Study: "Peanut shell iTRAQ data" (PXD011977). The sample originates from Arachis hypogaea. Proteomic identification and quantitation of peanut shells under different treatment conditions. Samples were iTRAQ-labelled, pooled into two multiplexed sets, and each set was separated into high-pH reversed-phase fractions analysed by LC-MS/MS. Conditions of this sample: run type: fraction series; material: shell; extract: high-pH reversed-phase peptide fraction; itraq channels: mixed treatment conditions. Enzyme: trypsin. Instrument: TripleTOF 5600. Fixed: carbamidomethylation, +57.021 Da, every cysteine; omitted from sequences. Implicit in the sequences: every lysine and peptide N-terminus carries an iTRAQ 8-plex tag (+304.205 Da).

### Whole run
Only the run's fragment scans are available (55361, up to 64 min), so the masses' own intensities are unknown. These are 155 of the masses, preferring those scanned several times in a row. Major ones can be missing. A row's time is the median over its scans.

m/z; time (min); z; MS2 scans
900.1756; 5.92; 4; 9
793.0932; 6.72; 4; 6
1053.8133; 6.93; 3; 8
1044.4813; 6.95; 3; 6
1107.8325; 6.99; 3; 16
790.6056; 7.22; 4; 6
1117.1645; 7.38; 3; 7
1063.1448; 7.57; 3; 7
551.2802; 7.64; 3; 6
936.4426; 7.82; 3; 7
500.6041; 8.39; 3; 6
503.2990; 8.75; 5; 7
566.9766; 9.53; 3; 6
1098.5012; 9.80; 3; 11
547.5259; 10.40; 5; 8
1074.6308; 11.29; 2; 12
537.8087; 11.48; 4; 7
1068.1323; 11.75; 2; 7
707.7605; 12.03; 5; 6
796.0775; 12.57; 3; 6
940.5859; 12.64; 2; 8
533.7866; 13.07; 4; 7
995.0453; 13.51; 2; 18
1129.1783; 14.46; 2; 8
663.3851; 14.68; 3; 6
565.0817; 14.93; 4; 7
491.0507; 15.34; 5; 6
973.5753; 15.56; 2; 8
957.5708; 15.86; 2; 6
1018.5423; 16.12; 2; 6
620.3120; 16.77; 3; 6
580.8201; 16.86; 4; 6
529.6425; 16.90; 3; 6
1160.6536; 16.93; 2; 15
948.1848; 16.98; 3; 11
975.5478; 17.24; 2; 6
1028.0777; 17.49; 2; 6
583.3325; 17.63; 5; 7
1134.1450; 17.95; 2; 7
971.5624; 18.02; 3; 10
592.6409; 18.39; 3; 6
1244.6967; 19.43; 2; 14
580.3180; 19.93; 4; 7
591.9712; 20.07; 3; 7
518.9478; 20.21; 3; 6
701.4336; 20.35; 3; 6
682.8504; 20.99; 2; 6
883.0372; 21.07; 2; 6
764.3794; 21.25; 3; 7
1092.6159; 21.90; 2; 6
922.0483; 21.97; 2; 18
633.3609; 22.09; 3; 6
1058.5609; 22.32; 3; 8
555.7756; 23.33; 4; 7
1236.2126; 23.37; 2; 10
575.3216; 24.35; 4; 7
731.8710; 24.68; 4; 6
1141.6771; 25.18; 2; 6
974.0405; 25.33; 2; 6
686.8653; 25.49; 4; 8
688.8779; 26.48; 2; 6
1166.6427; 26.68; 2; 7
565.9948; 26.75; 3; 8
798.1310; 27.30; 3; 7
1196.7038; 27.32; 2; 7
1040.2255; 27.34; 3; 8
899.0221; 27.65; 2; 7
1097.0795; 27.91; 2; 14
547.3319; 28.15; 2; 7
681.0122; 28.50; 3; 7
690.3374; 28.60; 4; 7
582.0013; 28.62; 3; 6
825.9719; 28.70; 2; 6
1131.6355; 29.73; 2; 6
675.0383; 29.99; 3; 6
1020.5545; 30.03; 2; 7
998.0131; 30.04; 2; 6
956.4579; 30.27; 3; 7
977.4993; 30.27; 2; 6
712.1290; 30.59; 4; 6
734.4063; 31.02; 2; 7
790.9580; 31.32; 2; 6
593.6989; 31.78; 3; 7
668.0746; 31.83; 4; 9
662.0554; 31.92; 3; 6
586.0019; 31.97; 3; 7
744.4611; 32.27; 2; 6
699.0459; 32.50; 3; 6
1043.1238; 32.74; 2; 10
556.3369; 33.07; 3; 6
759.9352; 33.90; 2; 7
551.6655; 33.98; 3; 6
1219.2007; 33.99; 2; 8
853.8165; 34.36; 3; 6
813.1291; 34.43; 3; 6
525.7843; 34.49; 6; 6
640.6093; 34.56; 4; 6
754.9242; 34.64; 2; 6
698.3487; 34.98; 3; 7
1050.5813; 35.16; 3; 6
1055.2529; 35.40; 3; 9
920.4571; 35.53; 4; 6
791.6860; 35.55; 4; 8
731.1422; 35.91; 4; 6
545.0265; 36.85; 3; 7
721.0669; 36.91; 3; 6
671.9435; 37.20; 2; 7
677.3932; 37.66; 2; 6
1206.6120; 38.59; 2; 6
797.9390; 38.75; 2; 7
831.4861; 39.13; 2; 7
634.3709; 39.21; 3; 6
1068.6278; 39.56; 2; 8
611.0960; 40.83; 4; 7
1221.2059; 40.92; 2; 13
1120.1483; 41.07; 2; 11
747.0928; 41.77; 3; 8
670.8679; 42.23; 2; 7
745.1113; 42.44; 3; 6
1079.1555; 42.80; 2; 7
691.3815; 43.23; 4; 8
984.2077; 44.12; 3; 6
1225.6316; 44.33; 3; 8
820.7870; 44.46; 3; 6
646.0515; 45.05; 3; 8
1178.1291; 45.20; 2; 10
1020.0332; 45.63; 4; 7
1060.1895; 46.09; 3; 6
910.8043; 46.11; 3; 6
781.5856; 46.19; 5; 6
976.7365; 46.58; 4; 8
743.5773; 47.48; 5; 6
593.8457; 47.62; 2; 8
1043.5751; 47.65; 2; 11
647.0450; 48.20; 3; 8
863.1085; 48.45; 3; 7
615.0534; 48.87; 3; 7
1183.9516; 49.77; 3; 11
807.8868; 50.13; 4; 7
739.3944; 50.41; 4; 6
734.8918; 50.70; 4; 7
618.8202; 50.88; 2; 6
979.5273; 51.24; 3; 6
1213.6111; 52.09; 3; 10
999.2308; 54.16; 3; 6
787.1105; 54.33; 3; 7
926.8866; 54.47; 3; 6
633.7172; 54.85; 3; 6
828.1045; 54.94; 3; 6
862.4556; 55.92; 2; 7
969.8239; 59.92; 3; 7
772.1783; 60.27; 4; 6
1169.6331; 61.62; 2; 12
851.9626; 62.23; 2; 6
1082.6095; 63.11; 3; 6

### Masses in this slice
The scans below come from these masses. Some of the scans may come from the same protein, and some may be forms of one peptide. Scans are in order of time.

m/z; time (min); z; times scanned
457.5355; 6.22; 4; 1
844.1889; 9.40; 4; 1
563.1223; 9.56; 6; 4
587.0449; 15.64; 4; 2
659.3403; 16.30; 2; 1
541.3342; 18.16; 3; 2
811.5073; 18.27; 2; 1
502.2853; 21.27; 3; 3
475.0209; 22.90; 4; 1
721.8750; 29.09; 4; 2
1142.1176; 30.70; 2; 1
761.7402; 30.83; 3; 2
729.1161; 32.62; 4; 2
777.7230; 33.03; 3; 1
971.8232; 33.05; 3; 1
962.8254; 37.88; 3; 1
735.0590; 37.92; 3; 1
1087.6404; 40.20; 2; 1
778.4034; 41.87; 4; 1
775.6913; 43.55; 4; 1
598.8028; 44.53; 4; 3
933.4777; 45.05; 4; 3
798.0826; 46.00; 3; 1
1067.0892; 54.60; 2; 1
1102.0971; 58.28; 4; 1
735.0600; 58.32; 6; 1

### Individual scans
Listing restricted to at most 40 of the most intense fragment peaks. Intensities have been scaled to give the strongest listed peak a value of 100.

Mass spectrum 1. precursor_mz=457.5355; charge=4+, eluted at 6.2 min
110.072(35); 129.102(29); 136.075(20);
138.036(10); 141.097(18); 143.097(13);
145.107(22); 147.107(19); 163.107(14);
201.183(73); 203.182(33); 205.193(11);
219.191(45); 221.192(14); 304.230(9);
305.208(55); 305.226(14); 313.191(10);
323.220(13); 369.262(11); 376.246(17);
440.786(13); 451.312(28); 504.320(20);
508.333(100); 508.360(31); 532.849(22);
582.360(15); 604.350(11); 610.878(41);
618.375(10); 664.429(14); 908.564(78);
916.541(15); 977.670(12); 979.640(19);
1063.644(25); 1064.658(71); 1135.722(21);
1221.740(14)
Marked peaks:
451.312	y1
508.333	y2
664.429	y4
369.262	b1^2
908.564	b3
504.320	b4^2
1064.658	b5
582.360	b6^2
610.878	b7^2
305.208	tag ion
Possible sequences:
1. KGNVGVGVGK (high)

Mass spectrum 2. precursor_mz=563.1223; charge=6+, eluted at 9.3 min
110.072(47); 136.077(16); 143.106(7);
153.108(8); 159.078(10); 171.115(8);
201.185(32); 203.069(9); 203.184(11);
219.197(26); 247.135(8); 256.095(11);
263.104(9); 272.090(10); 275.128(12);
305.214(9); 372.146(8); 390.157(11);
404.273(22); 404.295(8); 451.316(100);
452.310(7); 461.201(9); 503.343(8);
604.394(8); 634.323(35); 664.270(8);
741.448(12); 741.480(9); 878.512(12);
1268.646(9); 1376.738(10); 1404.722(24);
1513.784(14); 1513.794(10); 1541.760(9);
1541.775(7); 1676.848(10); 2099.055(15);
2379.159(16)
Marked peaks:
451.316	y1
404.273	b1
503.343	b2
604.394	b3
741.448	b4
878.512	b5
634.323	b8^2
1404.722	b9
1541.775	b10
2379.159	b17
2099.055	b15-H2O
1513.784	a10
263.104	internal-FD
461.201	internal-PTFD
110.072	Imm-H
136.077	Imm-Y
305.214	tag ion
Possible sequences:
1. VVTHHHHDHHYITPTFDASDSALK (fairly high)

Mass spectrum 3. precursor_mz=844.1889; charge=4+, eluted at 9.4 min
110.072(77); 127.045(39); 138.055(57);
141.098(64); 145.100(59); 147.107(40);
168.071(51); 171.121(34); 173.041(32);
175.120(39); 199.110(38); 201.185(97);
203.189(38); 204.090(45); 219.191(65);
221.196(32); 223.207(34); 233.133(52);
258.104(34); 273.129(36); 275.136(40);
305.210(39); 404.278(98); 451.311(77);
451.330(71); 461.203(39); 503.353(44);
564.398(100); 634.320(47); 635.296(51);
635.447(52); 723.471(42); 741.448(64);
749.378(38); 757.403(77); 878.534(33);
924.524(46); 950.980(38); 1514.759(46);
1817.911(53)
Same neutral mass as scan 2, in a different charge state and at about the same time. The peaks in common include that scan's b1, b2, b4, b8^2 and y1.
Marked peaks:
451.311	y1
564.398	y2
924.524	y6
404.278	b1
503.353	b2
741.448	b4
634.320	b8^2
1817.911	b12
950.980	b13-H2O^2
110.072	Imm-H
305.210	tag ion
Possible sequences:
1. VVTHHHHDHHYITPTFDASDSALK (fairly high)

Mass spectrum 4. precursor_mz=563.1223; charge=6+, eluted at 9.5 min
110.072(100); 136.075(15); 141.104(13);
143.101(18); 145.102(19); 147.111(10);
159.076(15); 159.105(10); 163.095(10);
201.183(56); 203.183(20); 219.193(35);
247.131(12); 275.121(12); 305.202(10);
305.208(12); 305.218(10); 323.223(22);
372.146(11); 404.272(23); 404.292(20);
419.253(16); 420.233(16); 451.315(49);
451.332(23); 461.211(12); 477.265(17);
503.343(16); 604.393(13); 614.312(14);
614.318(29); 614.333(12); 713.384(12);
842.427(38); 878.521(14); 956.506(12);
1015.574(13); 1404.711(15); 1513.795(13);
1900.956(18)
The same precursor as scan 2 and at about the same time. The peaks in common include that scan's b1, b2, b3, b5, b9 and y1.
Marked peaks:
451.315	y1
419.253	y5^2
404.272	b1
503.343	b2
604.393	b3
878.521	b5
1015.574	b6
1404.711	b9
1900.956	b13-H2O
110.072	Imm-H
136.075	Imm-Y
305.208	tag ion
Possible sequences:
1. VVTHHHHDHHYITPTFDASDSALK (fairly high)

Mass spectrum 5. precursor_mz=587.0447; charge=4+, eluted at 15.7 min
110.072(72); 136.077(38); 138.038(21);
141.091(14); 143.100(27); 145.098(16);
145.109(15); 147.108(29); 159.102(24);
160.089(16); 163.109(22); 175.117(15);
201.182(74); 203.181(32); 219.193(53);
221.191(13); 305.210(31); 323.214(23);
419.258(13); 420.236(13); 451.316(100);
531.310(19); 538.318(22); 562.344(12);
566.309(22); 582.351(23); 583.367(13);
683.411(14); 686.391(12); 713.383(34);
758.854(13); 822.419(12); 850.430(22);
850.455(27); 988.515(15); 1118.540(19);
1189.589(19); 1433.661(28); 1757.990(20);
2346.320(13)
Marked peaks:
451.316	y1
582.351	y2
683.411	y3
419.258	b1
713.383	b3
850.455	b4
1118.540	b6
1189.589	b7
1433.661	b9
758.854	b10-H2O^2
538.318	a2
110.072	Imm-H
Possible sequences:
1. NFFHHMAEDTQTMK (high)

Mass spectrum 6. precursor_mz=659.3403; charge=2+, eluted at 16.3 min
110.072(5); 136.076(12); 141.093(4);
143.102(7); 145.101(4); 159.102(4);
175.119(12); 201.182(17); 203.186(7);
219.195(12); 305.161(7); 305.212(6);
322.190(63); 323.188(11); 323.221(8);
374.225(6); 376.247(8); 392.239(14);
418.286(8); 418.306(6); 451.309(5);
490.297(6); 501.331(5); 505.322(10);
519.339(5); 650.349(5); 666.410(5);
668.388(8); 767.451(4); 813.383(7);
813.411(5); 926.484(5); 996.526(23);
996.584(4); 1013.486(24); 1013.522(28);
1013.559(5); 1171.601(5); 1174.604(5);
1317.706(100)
Marked peaks:
175.119	y1
322.190	y2
813.383	y7
926.484	y8
392.239	b1
505.322	b2
668.388	b3
767.451	b4
996.526	b7
305.161	y2-NH3
650.349	p-H2O^2
1317.706	p
136.076	Imm-Y
305.212	tag ion
Possible sequences:
1. SIYVGGDFR (fairly high)

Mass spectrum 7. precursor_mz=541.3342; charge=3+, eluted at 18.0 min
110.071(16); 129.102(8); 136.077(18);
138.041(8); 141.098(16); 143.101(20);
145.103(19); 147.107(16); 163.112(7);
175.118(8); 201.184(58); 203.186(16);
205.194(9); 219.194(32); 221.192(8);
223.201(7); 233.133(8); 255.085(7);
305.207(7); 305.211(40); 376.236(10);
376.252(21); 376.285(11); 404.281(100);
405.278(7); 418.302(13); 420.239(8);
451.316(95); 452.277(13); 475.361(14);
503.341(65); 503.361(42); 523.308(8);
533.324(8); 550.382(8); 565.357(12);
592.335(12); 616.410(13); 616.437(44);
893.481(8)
Marked peaks:
451.316	y1
550.382	y2
404.281	b1
503.341	b2
616.437	b3
376.285	a1
475.361	a2
305.211	tag ion
Possible sequences:
1. VVILGDGNVK (fairly high)

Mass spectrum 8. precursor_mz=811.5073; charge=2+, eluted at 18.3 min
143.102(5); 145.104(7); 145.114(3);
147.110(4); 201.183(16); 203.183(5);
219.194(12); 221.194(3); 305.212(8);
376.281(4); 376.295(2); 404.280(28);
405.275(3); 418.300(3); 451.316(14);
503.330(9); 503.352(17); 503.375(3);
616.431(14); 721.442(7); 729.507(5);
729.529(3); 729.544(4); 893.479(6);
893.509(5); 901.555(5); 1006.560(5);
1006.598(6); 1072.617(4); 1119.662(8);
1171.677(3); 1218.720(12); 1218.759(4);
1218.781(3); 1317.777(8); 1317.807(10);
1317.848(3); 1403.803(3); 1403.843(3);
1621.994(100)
Same neutral mass as scan 7, at another charge and at about the same time. Recurring here: scan 7's b1, b2, b3 and y1.
Marked peaks:
451.316	y1
721.442	y4
893.509	y6
1006.598	y7
1119.662	y8
1218.720	y9
404.280	b1
503.352	b2
616.431	b3
729.507	b4
901.555	b6
1072.617	b8
1171.677	b9
376.281	a1
1621.994	p
305.212	tag ion
Possible sequences:
1. VVILGDGNVK (high)

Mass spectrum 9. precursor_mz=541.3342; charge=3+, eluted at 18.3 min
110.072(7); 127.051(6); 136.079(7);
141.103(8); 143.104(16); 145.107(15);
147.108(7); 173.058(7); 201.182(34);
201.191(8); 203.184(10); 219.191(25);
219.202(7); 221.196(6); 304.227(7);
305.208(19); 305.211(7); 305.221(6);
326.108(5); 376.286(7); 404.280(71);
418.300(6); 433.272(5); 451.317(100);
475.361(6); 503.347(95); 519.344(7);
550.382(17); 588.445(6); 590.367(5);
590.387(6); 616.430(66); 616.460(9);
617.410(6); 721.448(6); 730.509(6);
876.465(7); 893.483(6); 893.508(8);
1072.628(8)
The same precursor as scan 7 and at about the same time. Shared peaks include that scan's b1, b2, b3, y1 and y2.
Marked peaks:
451.317	y1
550.382	y2
721.448	y4
404.280	b1
503.347	b2
616.430	b3
1072.628	b8
876.465	y6-NH3
376.286	a1
305.211	tag ion
Possible sequences:
1. VVILGDGNVK (high)

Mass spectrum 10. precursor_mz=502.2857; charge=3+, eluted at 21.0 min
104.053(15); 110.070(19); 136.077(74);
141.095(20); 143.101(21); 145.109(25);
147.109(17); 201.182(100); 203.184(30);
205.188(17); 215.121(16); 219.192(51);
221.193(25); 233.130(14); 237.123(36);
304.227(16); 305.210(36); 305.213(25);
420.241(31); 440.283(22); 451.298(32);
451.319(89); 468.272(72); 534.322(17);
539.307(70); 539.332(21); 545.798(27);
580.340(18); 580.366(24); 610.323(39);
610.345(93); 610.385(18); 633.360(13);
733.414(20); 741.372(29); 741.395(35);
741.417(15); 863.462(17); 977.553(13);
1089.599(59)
Marked peaks:
451.319	y1
580.366	y2
468.272	b1
539.307	b2
610.345	b3
741.395	b4
440.283	a1
104.053	Imm-M
136.077	Imm-Y
305.213	tag ion
Possible sequences:
1. YAAMLAEK (high)

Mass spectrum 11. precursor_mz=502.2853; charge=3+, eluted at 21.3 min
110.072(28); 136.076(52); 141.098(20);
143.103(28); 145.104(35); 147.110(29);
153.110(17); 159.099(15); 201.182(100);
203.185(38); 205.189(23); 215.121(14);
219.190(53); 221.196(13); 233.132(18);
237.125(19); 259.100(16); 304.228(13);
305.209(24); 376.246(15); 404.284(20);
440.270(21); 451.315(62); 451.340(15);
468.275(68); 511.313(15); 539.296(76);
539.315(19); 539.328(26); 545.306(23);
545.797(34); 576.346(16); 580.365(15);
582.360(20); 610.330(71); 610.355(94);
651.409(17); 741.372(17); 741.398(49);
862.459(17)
Same precursor as scan 10 and at about the same time. The peaks in common include that scan's b1, b2, b3, b4, y1 and y2.
Marked peaks:
451.315	y1
580.365	y2
651.409	y3
468.275	b1
539.315	b2
610.355	b3
741.398	b4
511.313	a2
582.360	a3
136.076	Imm-Y
Possible sequences:
1. YAAMLAEK (high)

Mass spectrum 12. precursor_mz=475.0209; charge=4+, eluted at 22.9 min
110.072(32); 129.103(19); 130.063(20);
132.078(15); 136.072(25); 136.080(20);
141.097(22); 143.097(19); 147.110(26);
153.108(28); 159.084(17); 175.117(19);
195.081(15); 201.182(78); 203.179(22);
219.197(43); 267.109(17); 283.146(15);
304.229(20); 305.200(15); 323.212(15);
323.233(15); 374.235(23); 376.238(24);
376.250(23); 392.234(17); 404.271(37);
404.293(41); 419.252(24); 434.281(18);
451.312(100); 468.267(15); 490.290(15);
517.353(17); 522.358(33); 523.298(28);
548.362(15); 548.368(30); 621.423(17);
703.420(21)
Marked peaks: none
Possible sequences: unassigned

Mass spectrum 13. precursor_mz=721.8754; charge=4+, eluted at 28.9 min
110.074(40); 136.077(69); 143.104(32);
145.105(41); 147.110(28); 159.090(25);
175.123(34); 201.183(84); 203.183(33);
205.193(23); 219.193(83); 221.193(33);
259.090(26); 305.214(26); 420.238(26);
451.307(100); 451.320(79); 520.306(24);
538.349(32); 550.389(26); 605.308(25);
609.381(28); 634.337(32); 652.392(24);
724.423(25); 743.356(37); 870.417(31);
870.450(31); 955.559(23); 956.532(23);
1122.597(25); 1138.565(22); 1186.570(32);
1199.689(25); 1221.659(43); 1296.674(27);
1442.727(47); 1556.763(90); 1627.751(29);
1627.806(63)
Marked peaks:
451.320	y1
538.349	y2
609.381	y3
724.423	y4
1186.570	b8
743.356	b11^2
1556.763	b12
1627.806	b13
1138.565	b19^2
110.074	Imm-H
136.077	Imm-Y
305.214	tag ion
Possible sequences:
1. GTNLM(ox)PHDVAEAALYLGSDASK (fairly high)

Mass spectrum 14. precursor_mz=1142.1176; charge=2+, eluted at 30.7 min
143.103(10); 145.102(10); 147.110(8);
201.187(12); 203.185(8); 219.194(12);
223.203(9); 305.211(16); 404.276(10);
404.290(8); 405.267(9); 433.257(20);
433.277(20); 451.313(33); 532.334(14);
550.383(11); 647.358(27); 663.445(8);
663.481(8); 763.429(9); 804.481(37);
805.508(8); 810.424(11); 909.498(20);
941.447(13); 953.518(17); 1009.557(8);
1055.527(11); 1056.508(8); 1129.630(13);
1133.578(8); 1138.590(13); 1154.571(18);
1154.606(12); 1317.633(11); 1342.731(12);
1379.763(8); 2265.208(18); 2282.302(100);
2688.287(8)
Marked peaks:
451.313	y1
550.383	y2
1129.630	y7
1342.731	y9
532.334	b2
647.358	b3
810.424	b4
941.447	b5
1154.571	b7
1317.633	b8
405.267	a1
1133.578	p-NH3^2
305.211	tag ion
Possible sequences:
1. QVDYMNVYTSDLVK (fairly high)
2. VQDYMNVYTSDLVK (very low)

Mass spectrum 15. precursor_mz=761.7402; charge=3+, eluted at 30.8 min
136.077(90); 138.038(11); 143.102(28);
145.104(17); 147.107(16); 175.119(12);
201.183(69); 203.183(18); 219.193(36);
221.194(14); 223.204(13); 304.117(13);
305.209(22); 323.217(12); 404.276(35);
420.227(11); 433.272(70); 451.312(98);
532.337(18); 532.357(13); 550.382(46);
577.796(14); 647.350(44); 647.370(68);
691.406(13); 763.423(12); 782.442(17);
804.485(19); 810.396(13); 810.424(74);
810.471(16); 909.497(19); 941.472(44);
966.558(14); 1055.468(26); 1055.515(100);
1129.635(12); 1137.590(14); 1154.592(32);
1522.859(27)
Same neutral mass as scan 14, at another charge and at about the same time. Shared peaks include that scan's b2, b3, b4, b7, y1, y2 and y7.
Marked peaks:
451.312	y1
550.382	y2
966.558	y6
1129.635	y7
433.272	b1
532.337	b2
647.370	b3
810.424	b4
941.472	b5
1055.515	b6
1154.592	b7
136.077	Imm-Y
305.209	tag ion
Possible sequences:
1. QVDYMNVYTSDLVK (high)

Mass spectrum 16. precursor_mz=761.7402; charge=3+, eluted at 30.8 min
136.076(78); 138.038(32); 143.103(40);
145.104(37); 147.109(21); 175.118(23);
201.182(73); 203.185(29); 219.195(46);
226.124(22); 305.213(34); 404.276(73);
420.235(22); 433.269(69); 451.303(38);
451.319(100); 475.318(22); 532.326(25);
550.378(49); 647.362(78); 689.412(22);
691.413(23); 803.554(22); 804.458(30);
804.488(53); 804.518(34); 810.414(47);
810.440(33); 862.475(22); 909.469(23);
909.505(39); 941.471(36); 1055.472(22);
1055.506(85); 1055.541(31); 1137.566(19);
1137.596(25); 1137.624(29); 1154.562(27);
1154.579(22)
Same precursor as scan 15 and at about the same time. The peaks in common include that scan's b1, b3, b4, b5, b6, b7, y1 and y2.
Marked peaks:
451.319	y1
550.378	y2
433.269	b1
647.362	b3
810.440	b4
941.471	b5
1055.506	b6
1154.579	b7
810.414	y11-NH3^2
1137.566	b7-NH3
136.076	Imm-Y
305.213	tag ion
Possible sequences:
1. QVDYMNVYTSDLVK (high)

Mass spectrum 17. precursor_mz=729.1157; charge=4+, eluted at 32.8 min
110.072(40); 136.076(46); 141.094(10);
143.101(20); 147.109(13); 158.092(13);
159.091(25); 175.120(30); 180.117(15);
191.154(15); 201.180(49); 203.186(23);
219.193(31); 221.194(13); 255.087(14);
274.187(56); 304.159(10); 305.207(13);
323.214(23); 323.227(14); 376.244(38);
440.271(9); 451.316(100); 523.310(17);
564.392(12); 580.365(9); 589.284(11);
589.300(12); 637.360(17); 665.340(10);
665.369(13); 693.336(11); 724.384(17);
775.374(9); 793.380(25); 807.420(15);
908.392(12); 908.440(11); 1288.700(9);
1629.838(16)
Marked peaks:
175.120	y1
274.187	y2
589.300	y5
793.380	y7
376.244	b1
523.310	b2
637.360	b3
724.384	b4
1629.838	b12
158.092	y1-NH3
775.374	y7-H2O
807.420	b5-H2O
110.072	Imm-H
136.076	Imm-Y
Possible sequences:
1. AFNSTLPEHTINVNYDGFAEDVR (fairly high)

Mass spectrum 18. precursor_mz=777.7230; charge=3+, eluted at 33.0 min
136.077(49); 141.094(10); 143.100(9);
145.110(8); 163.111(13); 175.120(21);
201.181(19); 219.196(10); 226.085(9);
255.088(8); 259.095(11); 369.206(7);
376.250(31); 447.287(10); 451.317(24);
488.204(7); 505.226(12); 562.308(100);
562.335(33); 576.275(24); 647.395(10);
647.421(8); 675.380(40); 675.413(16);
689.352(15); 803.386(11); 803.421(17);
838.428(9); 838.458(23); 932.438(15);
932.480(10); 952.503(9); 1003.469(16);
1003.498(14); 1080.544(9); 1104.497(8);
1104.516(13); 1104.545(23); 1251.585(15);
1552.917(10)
Marked peaks:
175.120	y1
505.226	y4
576.275	y5
689.352	y6
803.386	y7
932.438	y8
1003.469	y9
1104.516	y10
1251.585	y11
376.250	b1
447.287	b2
562.308	b3
675.380	b4
838.458	b5
952.503	b6
1080.544	b7
488.204	y4-NH3
647.395	a4
136.077	Imm-Y
Possible sequences:
1. AADIYNQFTAENLANSER (high)

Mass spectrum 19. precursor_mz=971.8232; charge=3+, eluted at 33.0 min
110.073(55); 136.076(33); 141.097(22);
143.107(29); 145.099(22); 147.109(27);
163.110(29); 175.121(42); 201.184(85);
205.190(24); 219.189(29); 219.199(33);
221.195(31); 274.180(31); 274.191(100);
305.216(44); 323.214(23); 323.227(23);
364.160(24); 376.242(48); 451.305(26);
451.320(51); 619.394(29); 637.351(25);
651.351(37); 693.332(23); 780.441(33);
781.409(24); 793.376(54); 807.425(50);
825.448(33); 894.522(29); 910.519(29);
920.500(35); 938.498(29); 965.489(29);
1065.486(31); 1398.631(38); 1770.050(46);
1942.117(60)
The same neutral mass as scan 17, at another charge and at about the same time. The peaks in common include that scan's b1, b3, y1, y2 and y7.
Marked peaks:
175.121	y1
274.191	y2
793.376	y7
1398.631	y12
376.242	b1
637.351	b3
825.448	b5
651.351	b9^2
807.425	b5-H2O
920.500	b6-H2O
110.073	Imm-H
136.076	Imm-Y
305.216	tag ion
Possible sequences:
1. AFNSTLPEHTINVNYDGFAEDVR (fairly high)

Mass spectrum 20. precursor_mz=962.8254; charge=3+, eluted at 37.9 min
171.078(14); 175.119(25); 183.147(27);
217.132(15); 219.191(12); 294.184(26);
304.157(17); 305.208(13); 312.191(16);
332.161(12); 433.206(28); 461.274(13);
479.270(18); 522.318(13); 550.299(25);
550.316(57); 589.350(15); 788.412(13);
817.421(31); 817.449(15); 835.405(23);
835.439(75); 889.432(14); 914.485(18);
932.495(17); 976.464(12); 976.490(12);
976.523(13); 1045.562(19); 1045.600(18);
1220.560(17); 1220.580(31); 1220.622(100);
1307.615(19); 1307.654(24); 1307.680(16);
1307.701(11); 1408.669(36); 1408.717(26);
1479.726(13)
Marked peaks:
175.119	y1
304.157	y2
433.206	y3
788.412	y6
976.490	y8
1220.622	y10
1307.654	y11
1408.717	y12
1479.726	y13
479.270	b2
550.316	b3
835.439	b6
932.495	b7
1045.600	b8
461.274	b2-H2O
817.449	b6-H2O
914.485	b7-H2O
522.318	a3
312.191	internal-TPI
332.161	internal-SPF
Possible sequences:
1. SSAPSTPITSSSATSPFSTILEEER (high)

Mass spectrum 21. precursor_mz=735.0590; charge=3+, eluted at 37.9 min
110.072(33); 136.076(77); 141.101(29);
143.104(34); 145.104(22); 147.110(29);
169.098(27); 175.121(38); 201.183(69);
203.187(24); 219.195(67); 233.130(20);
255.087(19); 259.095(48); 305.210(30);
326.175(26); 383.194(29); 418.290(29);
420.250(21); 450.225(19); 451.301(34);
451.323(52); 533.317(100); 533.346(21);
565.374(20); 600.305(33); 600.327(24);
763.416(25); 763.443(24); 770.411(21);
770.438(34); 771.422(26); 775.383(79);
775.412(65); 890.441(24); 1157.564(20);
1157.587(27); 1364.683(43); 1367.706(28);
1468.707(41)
Marked peaks: none
Possible sequences: no reliable match

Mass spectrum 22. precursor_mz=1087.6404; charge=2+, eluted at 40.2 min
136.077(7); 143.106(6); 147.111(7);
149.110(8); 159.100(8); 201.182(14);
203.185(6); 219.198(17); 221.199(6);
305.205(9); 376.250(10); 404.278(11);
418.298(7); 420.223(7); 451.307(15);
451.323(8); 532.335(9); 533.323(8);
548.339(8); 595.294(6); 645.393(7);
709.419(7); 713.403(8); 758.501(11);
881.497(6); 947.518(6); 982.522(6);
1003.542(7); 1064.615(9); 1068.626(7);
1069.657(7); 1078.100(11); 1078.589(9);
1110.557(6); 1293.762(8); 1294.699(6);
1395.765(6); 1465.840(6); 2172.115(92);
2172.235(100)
Marked peaks:
451.323	y1
1293.762	y11
1465.840	y13
709.419	b4
881.497	b6
1294.699	b11
1395.765	b12
Possible sequences:
1. GSFITATGALATLSGAK (fairly high)

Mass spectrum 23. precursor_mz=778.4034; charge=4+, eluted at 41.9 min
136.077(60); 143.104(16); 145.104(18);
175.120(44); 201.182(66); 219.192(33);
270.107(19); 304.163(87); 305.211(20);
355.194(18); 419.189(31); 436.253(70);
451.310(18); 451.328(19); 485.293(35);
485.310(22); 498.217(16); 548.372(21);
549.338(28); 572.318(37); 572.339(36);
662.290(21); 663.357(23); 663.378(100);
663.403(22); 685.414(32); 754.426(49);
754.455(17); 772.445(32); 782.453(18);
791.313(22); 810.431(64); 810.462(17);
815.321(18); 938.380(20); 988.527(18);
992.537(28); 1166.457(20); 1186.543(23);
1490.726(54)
Marked peaks:
451.310	y1
548.372	y2
1490.726	y10
436.253	b1
549.338	b2
663.378	b3
810.462	b4
992.537	b6-H2O
782.453	a4
270.107	internal-PDG
498.217	internal-PDGLD
305.211	tag ion
Possible sequences:
1. MINFVTLPDGLDPEDDRSDQPK (fairly high)

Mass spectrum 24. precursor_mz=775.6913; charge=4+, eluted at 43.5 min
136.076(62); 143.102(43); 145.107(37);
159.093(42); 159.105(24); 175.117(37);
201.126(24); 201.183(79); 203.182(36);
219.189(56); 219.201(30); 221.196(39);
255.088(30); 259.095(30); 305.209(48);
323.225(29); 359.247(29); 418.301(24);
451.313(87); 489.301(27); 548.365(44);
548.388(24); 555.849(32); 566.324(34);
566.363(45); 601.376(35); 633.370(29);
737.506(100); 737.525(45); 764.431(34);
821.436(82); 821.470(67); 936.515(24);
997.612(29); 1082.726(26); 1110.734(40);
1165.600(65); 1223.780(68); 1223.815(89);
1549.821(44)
Marked peaks:
175.117	y1
359.247	y3
601.376	y5
764.431	y6
821.436	y7
1165.600	y10
737.506	b1
997.612	b3
1110.734	b4
555.849	b4^2
1223.780	b5
136.076	Imm-Y
159.093	Imm-W
305.209	tag ion
Possible sequences:
1. KPYIIPVGGSNSLGTWGYIEAIR (fairly high)

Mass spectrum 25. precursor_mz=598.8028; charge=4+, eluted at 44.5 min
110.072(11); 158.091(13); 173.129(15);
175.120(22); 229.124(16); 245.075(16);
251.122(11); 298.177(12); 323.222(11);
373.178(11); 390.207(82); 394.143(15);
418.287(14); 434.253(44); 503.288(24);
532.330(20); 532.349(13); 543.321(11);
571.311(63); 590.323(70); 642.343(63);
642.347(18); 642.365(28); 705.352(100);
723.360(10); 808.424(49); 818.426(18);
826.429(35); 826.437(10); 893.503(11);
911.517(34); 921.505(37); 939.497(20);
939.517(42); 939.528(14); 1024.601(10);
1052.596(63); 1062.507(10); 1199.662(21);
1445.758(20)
Marked peaks:
175.120	y1
390.207	y4
503.288	y5
590.323	y6
705.352	y7
818.426	y8
1062.507	y10
434.253	b1
571.311	b2
642.347	b3
826.437	b5
939.517	b6
1052.596	b7
1199.662	b8
1445.758	b10
723.360	b10^2
158.091	y1-NH3
229.124	y2-NH3
373.178	y4-NH3
808.424	b5-H2O
921.505	b6-H2O
543.321	a2
911.517	a6
1024.601	a7
245.075	internal-DE
394.143	internal-FMD
110.072	Imm-H
Possible sequences:
1. EHAPSIIFMDEIDSIGSAR (high)

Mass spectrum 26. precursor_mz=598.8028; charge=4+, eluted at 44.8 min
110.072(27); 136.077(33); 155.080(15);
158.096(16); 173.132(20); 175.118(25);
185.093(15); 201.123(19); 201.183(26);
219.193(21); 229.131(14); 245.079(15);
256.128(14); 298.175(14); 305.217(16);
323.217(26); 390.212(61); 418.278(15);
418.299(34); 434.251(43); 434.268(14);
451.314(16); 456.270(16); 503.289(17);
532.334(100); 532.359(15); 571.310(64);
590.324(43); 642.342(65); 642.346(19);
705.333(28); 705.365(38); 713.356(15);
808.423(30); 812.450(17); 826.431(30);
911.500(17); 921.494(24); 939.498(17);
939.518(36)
Same precursor as scan 25 and at about the same time. Recurring here: scan 25's b2, b3, b5, b6, y1, y4, y5 and y6.
Marked peaks:
175.118	y1
390.212	y4
503.289	y5
590.324	y6
434.251	b1
571.310	b2
642.346	b3
826.431	b5
939.518	b6
229.131	y2-NH3
808.423	b5-H2O
921.494	b6-H2O
185.093	internal-PS
201.123	internal-SI
256.128	internal-APS
298.175	internal-PSI
110.072	Imm-H
Possible sequences:
1. EHAPSIIFMDEIDSIGSAR (high)

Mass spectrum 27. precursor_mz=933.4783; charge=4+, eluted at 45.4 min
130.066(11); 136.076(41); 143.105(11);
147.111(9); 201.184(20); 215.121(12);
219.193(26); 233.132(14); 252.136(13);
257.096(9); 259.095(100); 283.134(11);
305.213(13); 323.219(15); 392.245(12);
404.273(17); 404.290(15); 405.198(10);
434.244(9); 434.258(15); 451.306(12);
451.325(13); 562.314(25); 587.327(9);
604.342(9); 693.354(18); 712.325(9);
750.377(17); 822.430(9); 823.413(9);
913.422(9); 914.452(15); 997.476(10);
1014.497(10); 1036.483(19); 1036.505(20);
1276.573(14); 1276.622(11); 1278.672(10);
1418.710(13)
Marked peaks:
434.258	b1
562.314	b2
693.354	b3
750.377	b4
913.422	b5
1014.497	b6
1276.573	b8
997.476	b6-NH3
136.076	Imm-Y
305.213	tag ion
Possible sequences:
1. EQMGYTFDALKTYVPQM(ox)VELLVDCVR selected as M+1 (low)
2. EQMGYTFDALKTYVPQ(deam)M(ox)VELLVDCVR (very low)

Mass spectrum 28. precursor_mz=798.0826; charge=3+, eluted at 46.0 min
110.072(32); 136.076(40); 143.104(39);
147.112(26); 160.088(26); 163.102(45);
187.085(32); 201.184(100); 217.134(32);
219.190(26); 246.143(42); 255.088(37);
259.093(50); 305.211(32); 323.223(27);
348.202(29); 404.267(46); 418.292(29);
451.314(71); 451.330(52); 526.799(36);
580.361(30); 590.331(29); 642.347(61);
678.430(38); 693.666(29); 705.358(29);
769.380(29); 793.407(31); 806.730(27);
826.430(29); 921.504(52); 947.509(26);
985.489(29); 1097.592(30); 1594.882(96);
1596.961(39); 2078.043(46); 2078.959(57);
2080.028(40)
The same neutral mass as scan 25, in a different charge state. Recurring here: that scan's b3, b5, y6 and y7.
Marked peaks:
590.331	y6
705.358	y7
642.347	b3
826.430	b5
526.799	b7^2
921.504	b6-H2O
110.072	Imm-H
305.211	tag ion
Possible sequences:
1. EHAPSIIFMDEIDSIGSAR (fairly high)

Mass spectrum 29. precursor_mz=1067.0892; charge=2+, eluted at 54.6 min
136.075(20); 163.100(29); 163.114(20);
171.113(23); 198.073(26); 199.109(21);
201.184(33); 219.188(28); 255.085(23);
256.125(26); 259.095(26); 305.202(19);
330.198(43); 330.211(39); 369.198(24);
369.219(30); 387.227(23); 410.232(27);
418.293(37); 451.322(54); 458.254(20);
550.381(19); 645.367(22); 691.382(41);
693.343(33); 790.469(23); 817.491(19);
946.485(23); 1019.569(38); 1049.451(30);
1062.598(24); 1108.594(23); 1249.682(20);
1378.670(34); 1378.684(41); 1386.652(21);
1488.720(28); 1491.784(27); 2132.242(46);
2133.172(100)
Marked peaks:
330.198	y3
387.227	y4
458.254	y5
418.293	b1
691.382	b4
1019.569	b7
1249.682	b9
1378.684	b10
1491.784	b11
369.219	y4-H2O
256.125	internal-GPT
Possible sequences:
1. IGTDQSLTEEILAAGPTL (high)

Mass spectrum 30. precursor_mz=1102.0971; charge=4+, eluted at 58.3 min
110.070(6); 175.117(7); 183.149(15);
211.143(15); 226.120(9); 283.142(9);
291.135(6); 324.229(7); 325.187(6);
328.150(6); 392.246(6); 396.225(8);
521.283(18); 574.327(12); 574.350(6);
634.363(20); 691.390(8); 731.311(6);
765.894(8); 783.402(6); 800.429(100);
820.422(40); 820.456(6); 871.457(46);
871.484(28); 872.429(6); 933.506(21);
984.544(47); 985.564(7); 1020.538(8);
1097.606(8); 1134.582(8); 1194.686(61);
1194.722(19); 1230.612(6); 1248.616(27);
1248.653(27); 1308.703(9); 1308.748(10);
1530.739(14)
Marked peaks:
175.117	y1
574.327	y5
800.429	y7
871.457	y8
984.544	y9
1194.686	y11
1308.748	y12
392.246	b1
521.283	b2
634.363	b3
691.390	b4
820.422	b5
933.506	b6
1020.538	b7
1134.582	b8
1248.653	b9
1530.739	b12
783.402	y7-NH3
1230.612	b9-H2O
1097.606	p-H2O^4
183.149	internal-PL-CO
211.143	internal-PL
325.187	internal-NPL
328.150	internal-PET
110.070	Imm-H
Possible sequences:
1. SELGELSNNPQGLLLEAIHSAGYSGALANPLLAPETALNR (fairly high)

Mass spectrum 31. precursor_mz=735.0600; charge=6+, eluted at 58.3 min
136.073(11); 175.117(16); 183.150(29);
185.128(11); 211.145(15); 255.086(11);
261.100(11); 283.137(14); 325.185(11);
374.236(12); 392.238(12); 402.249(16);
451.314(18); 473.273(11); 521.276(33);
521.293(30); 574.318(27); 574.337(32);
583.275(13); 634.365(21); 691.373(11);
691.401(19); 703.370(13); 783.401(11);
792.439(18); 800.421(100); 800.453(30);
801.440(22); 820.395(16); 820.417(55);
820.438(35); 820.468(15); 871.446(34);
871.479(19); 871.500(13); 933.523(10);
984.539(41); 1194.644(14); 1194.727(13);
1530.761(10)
Same neutral mass as scan 30, at another charge and at about the same time. Shared peaks include scan 30's b4, b5, b6, b12, y1, y5, y7 and y9.
Marked peaks:
175.117	y1
402.249	y3
574.337	y5
703.370	y6
800.421	y7
871.479	y8
984.539	y9
392.238	b1
521.293	b2
634.365	b3
691.401	b4
820.438	b5
933.523	b6
1530.761	b12
783.401	y7-NH3
792.439	a5
183.150	internal-PL-CO
185.128	internal-AI
211.145	internal-PL
325.185	internal-NPL
136.073	Imm-Y
Possible sequences:
1. SELGELSNNPQGLLLEAIHSAGYSGALANPLLAPETALNR (fairly high)

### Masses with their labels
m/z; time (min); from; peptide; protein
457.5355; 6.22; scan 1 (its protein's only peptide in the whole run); KGNVGVGVGK; Small ribosomal subunit protein uS5c (A0A444WYM2) (rests on one peptide)
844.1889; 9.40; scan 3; VVTHHHHDHHYITPTFDASDSALK; phosphoenolpyruvate carboxykinase (ATP) (A0A445BU86)
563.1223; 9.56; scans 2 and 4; VVTHHHHDHHYITPTFDASDSALK; phosphoenolpyruvate carboxykinase (ATP) (A0A445BU86)
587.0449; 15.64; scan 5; NFFHHMAEDTQTMK; UDP-glycosyltransferase (A0A444ZPU0)
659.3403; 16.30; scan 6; SIYVGGDFR; Complex III subunit II (A0A444XCR7)
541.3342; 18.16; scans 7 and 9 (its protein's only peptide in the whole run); VVILGDGNVK; NmrA-like domain-containing protein (A0A444Z9I3) (rests on one peptide)
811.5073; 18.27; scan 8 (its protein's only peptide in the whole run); VVILGDGNVK; NmrA-like domain-containing protein (A0A444Z9I3) (rests on one peptide)
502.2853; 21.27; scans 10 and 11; YAAMLAEK; phosphoenolpyruvate carboxykinase (ATP) (A0A445BU86)
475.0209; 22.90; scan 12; unassigned; -
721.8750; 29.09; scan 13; GTNLM(ox)PHDVAEAALYLGSDASK; Secoisolariciresinol dehydrogenase (A0A445BZQ3)
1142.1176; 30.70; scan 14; QVDYMNVYTSDLVK; phosphoglucomutase (alpha-D-glucose-1,6-bisphosphate-dependent) (A0A6B9VCP0)
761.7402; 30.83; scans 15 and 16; QVDYMNVYTSDLVK; phosphoglucomutase (alpha-D-glucose-1,6-bisphosphate-dependent) (A0A6B9VCP0)
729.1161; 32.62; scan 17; AFNSTLPEHTINVNYDGFAEDVR; Pyruvate kinase (A0A445BII9)
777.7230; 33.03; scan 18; AADIYNQFTAENLANSER; phosphoglucomutase (alpha-D-glucose-1,6-bisphosphate-dependent) (A0A6B9VCP0)
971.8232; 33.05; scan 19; AFNSTLPEHTINVNYDGFAEDVR; Pyruvate kinase (A0A445BII9)
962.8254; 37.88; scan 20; SSAPSTPITSSSATSPFSTILEEER; phosphoenolpyruvate carboxykinase (ATP) (A0A445BU86)
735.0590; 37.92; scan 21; unassigned; -
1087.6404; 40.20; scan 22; GSFITATGALATLSGAK; phosphoenolpyruvate carboxykinase (ATP) (A0A445BU86)
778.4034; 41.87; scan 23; MINFVTLPDGLDPEDDRSDQPK; UDP-glycosyltransferase (A0A444ZPU0)
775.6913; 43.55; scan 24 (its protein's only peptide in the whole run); KPYIIPVGGSNSLGTWGYIEAIR; D-cysteine desulfhydrase (A0A445AH65) (rests on one peptide)
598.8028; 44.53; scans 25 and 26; EHAPSIIFMDEIDSIGSAR; AAA+ ATPase domain-containing protein (A0A445DL53)
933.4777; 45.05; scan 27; EQMGYTFDALKTYVPQM(ox)VELLVDCVR selected as M+1 (uncertain); Complex III subunit II (A0A444XCR7), if the peptide is right
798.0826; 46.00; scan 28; EHAPSIIFMDEIDSIGSAR; AAA+ ATPase domain-containing protein (A0A445DL53)
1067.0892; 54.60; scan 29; IGTDQSLTEEILAAGPTL; phosphoenolpyruvate carboxykinase (ATP) (A0A445BU86)
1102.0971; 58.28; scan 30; SELGELSNNPQGLLLEAIHSAGYSGALANPLLAPETALNR; Complex III subunit II (A0A444XCR7)
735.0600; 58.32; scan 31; SELGELSNNPQGLLLEAIHSAGYSGALANPLLAPETALNR; Complex III subunit II (A0A444XCR7)

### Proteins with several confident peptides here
- Scans 2, 3, 4, 10, 11, 20, 22 and 29: 5 peptides of phosphoenolpyruvate carboxykinase (ATP) (Ahy_A08g038631, A0A445BU86). These scans cover residues 63-87, 119-142, 182-198, 574-581 and 686-703 of its 703 residues.
- Scans 5 and 23: 2 peptides of UDP-glycosyltransferase (Ahy_B04g073175, A0A444ZPU0). These scans cover residues 60-81 and 196-209 of its 463 residues.
- Scans 6, 30 and 31: 2 peptides of Complex III subunit II (Ahy_B09g095018, A0A444XCR7). These scans cover residues 199-238 and 291-299 of its 506 residues. Scan 27 may belong here too.
- Scans 14, 15, 16 and 18: 2 peptides of phosphoglucomutase (alpha-D-glucose-1,6-bisphosphate-dependent) (DS421_19g665750, A0A6B9VCP0). These scans cover residues 165-182 and 190-203 of its 545 residues.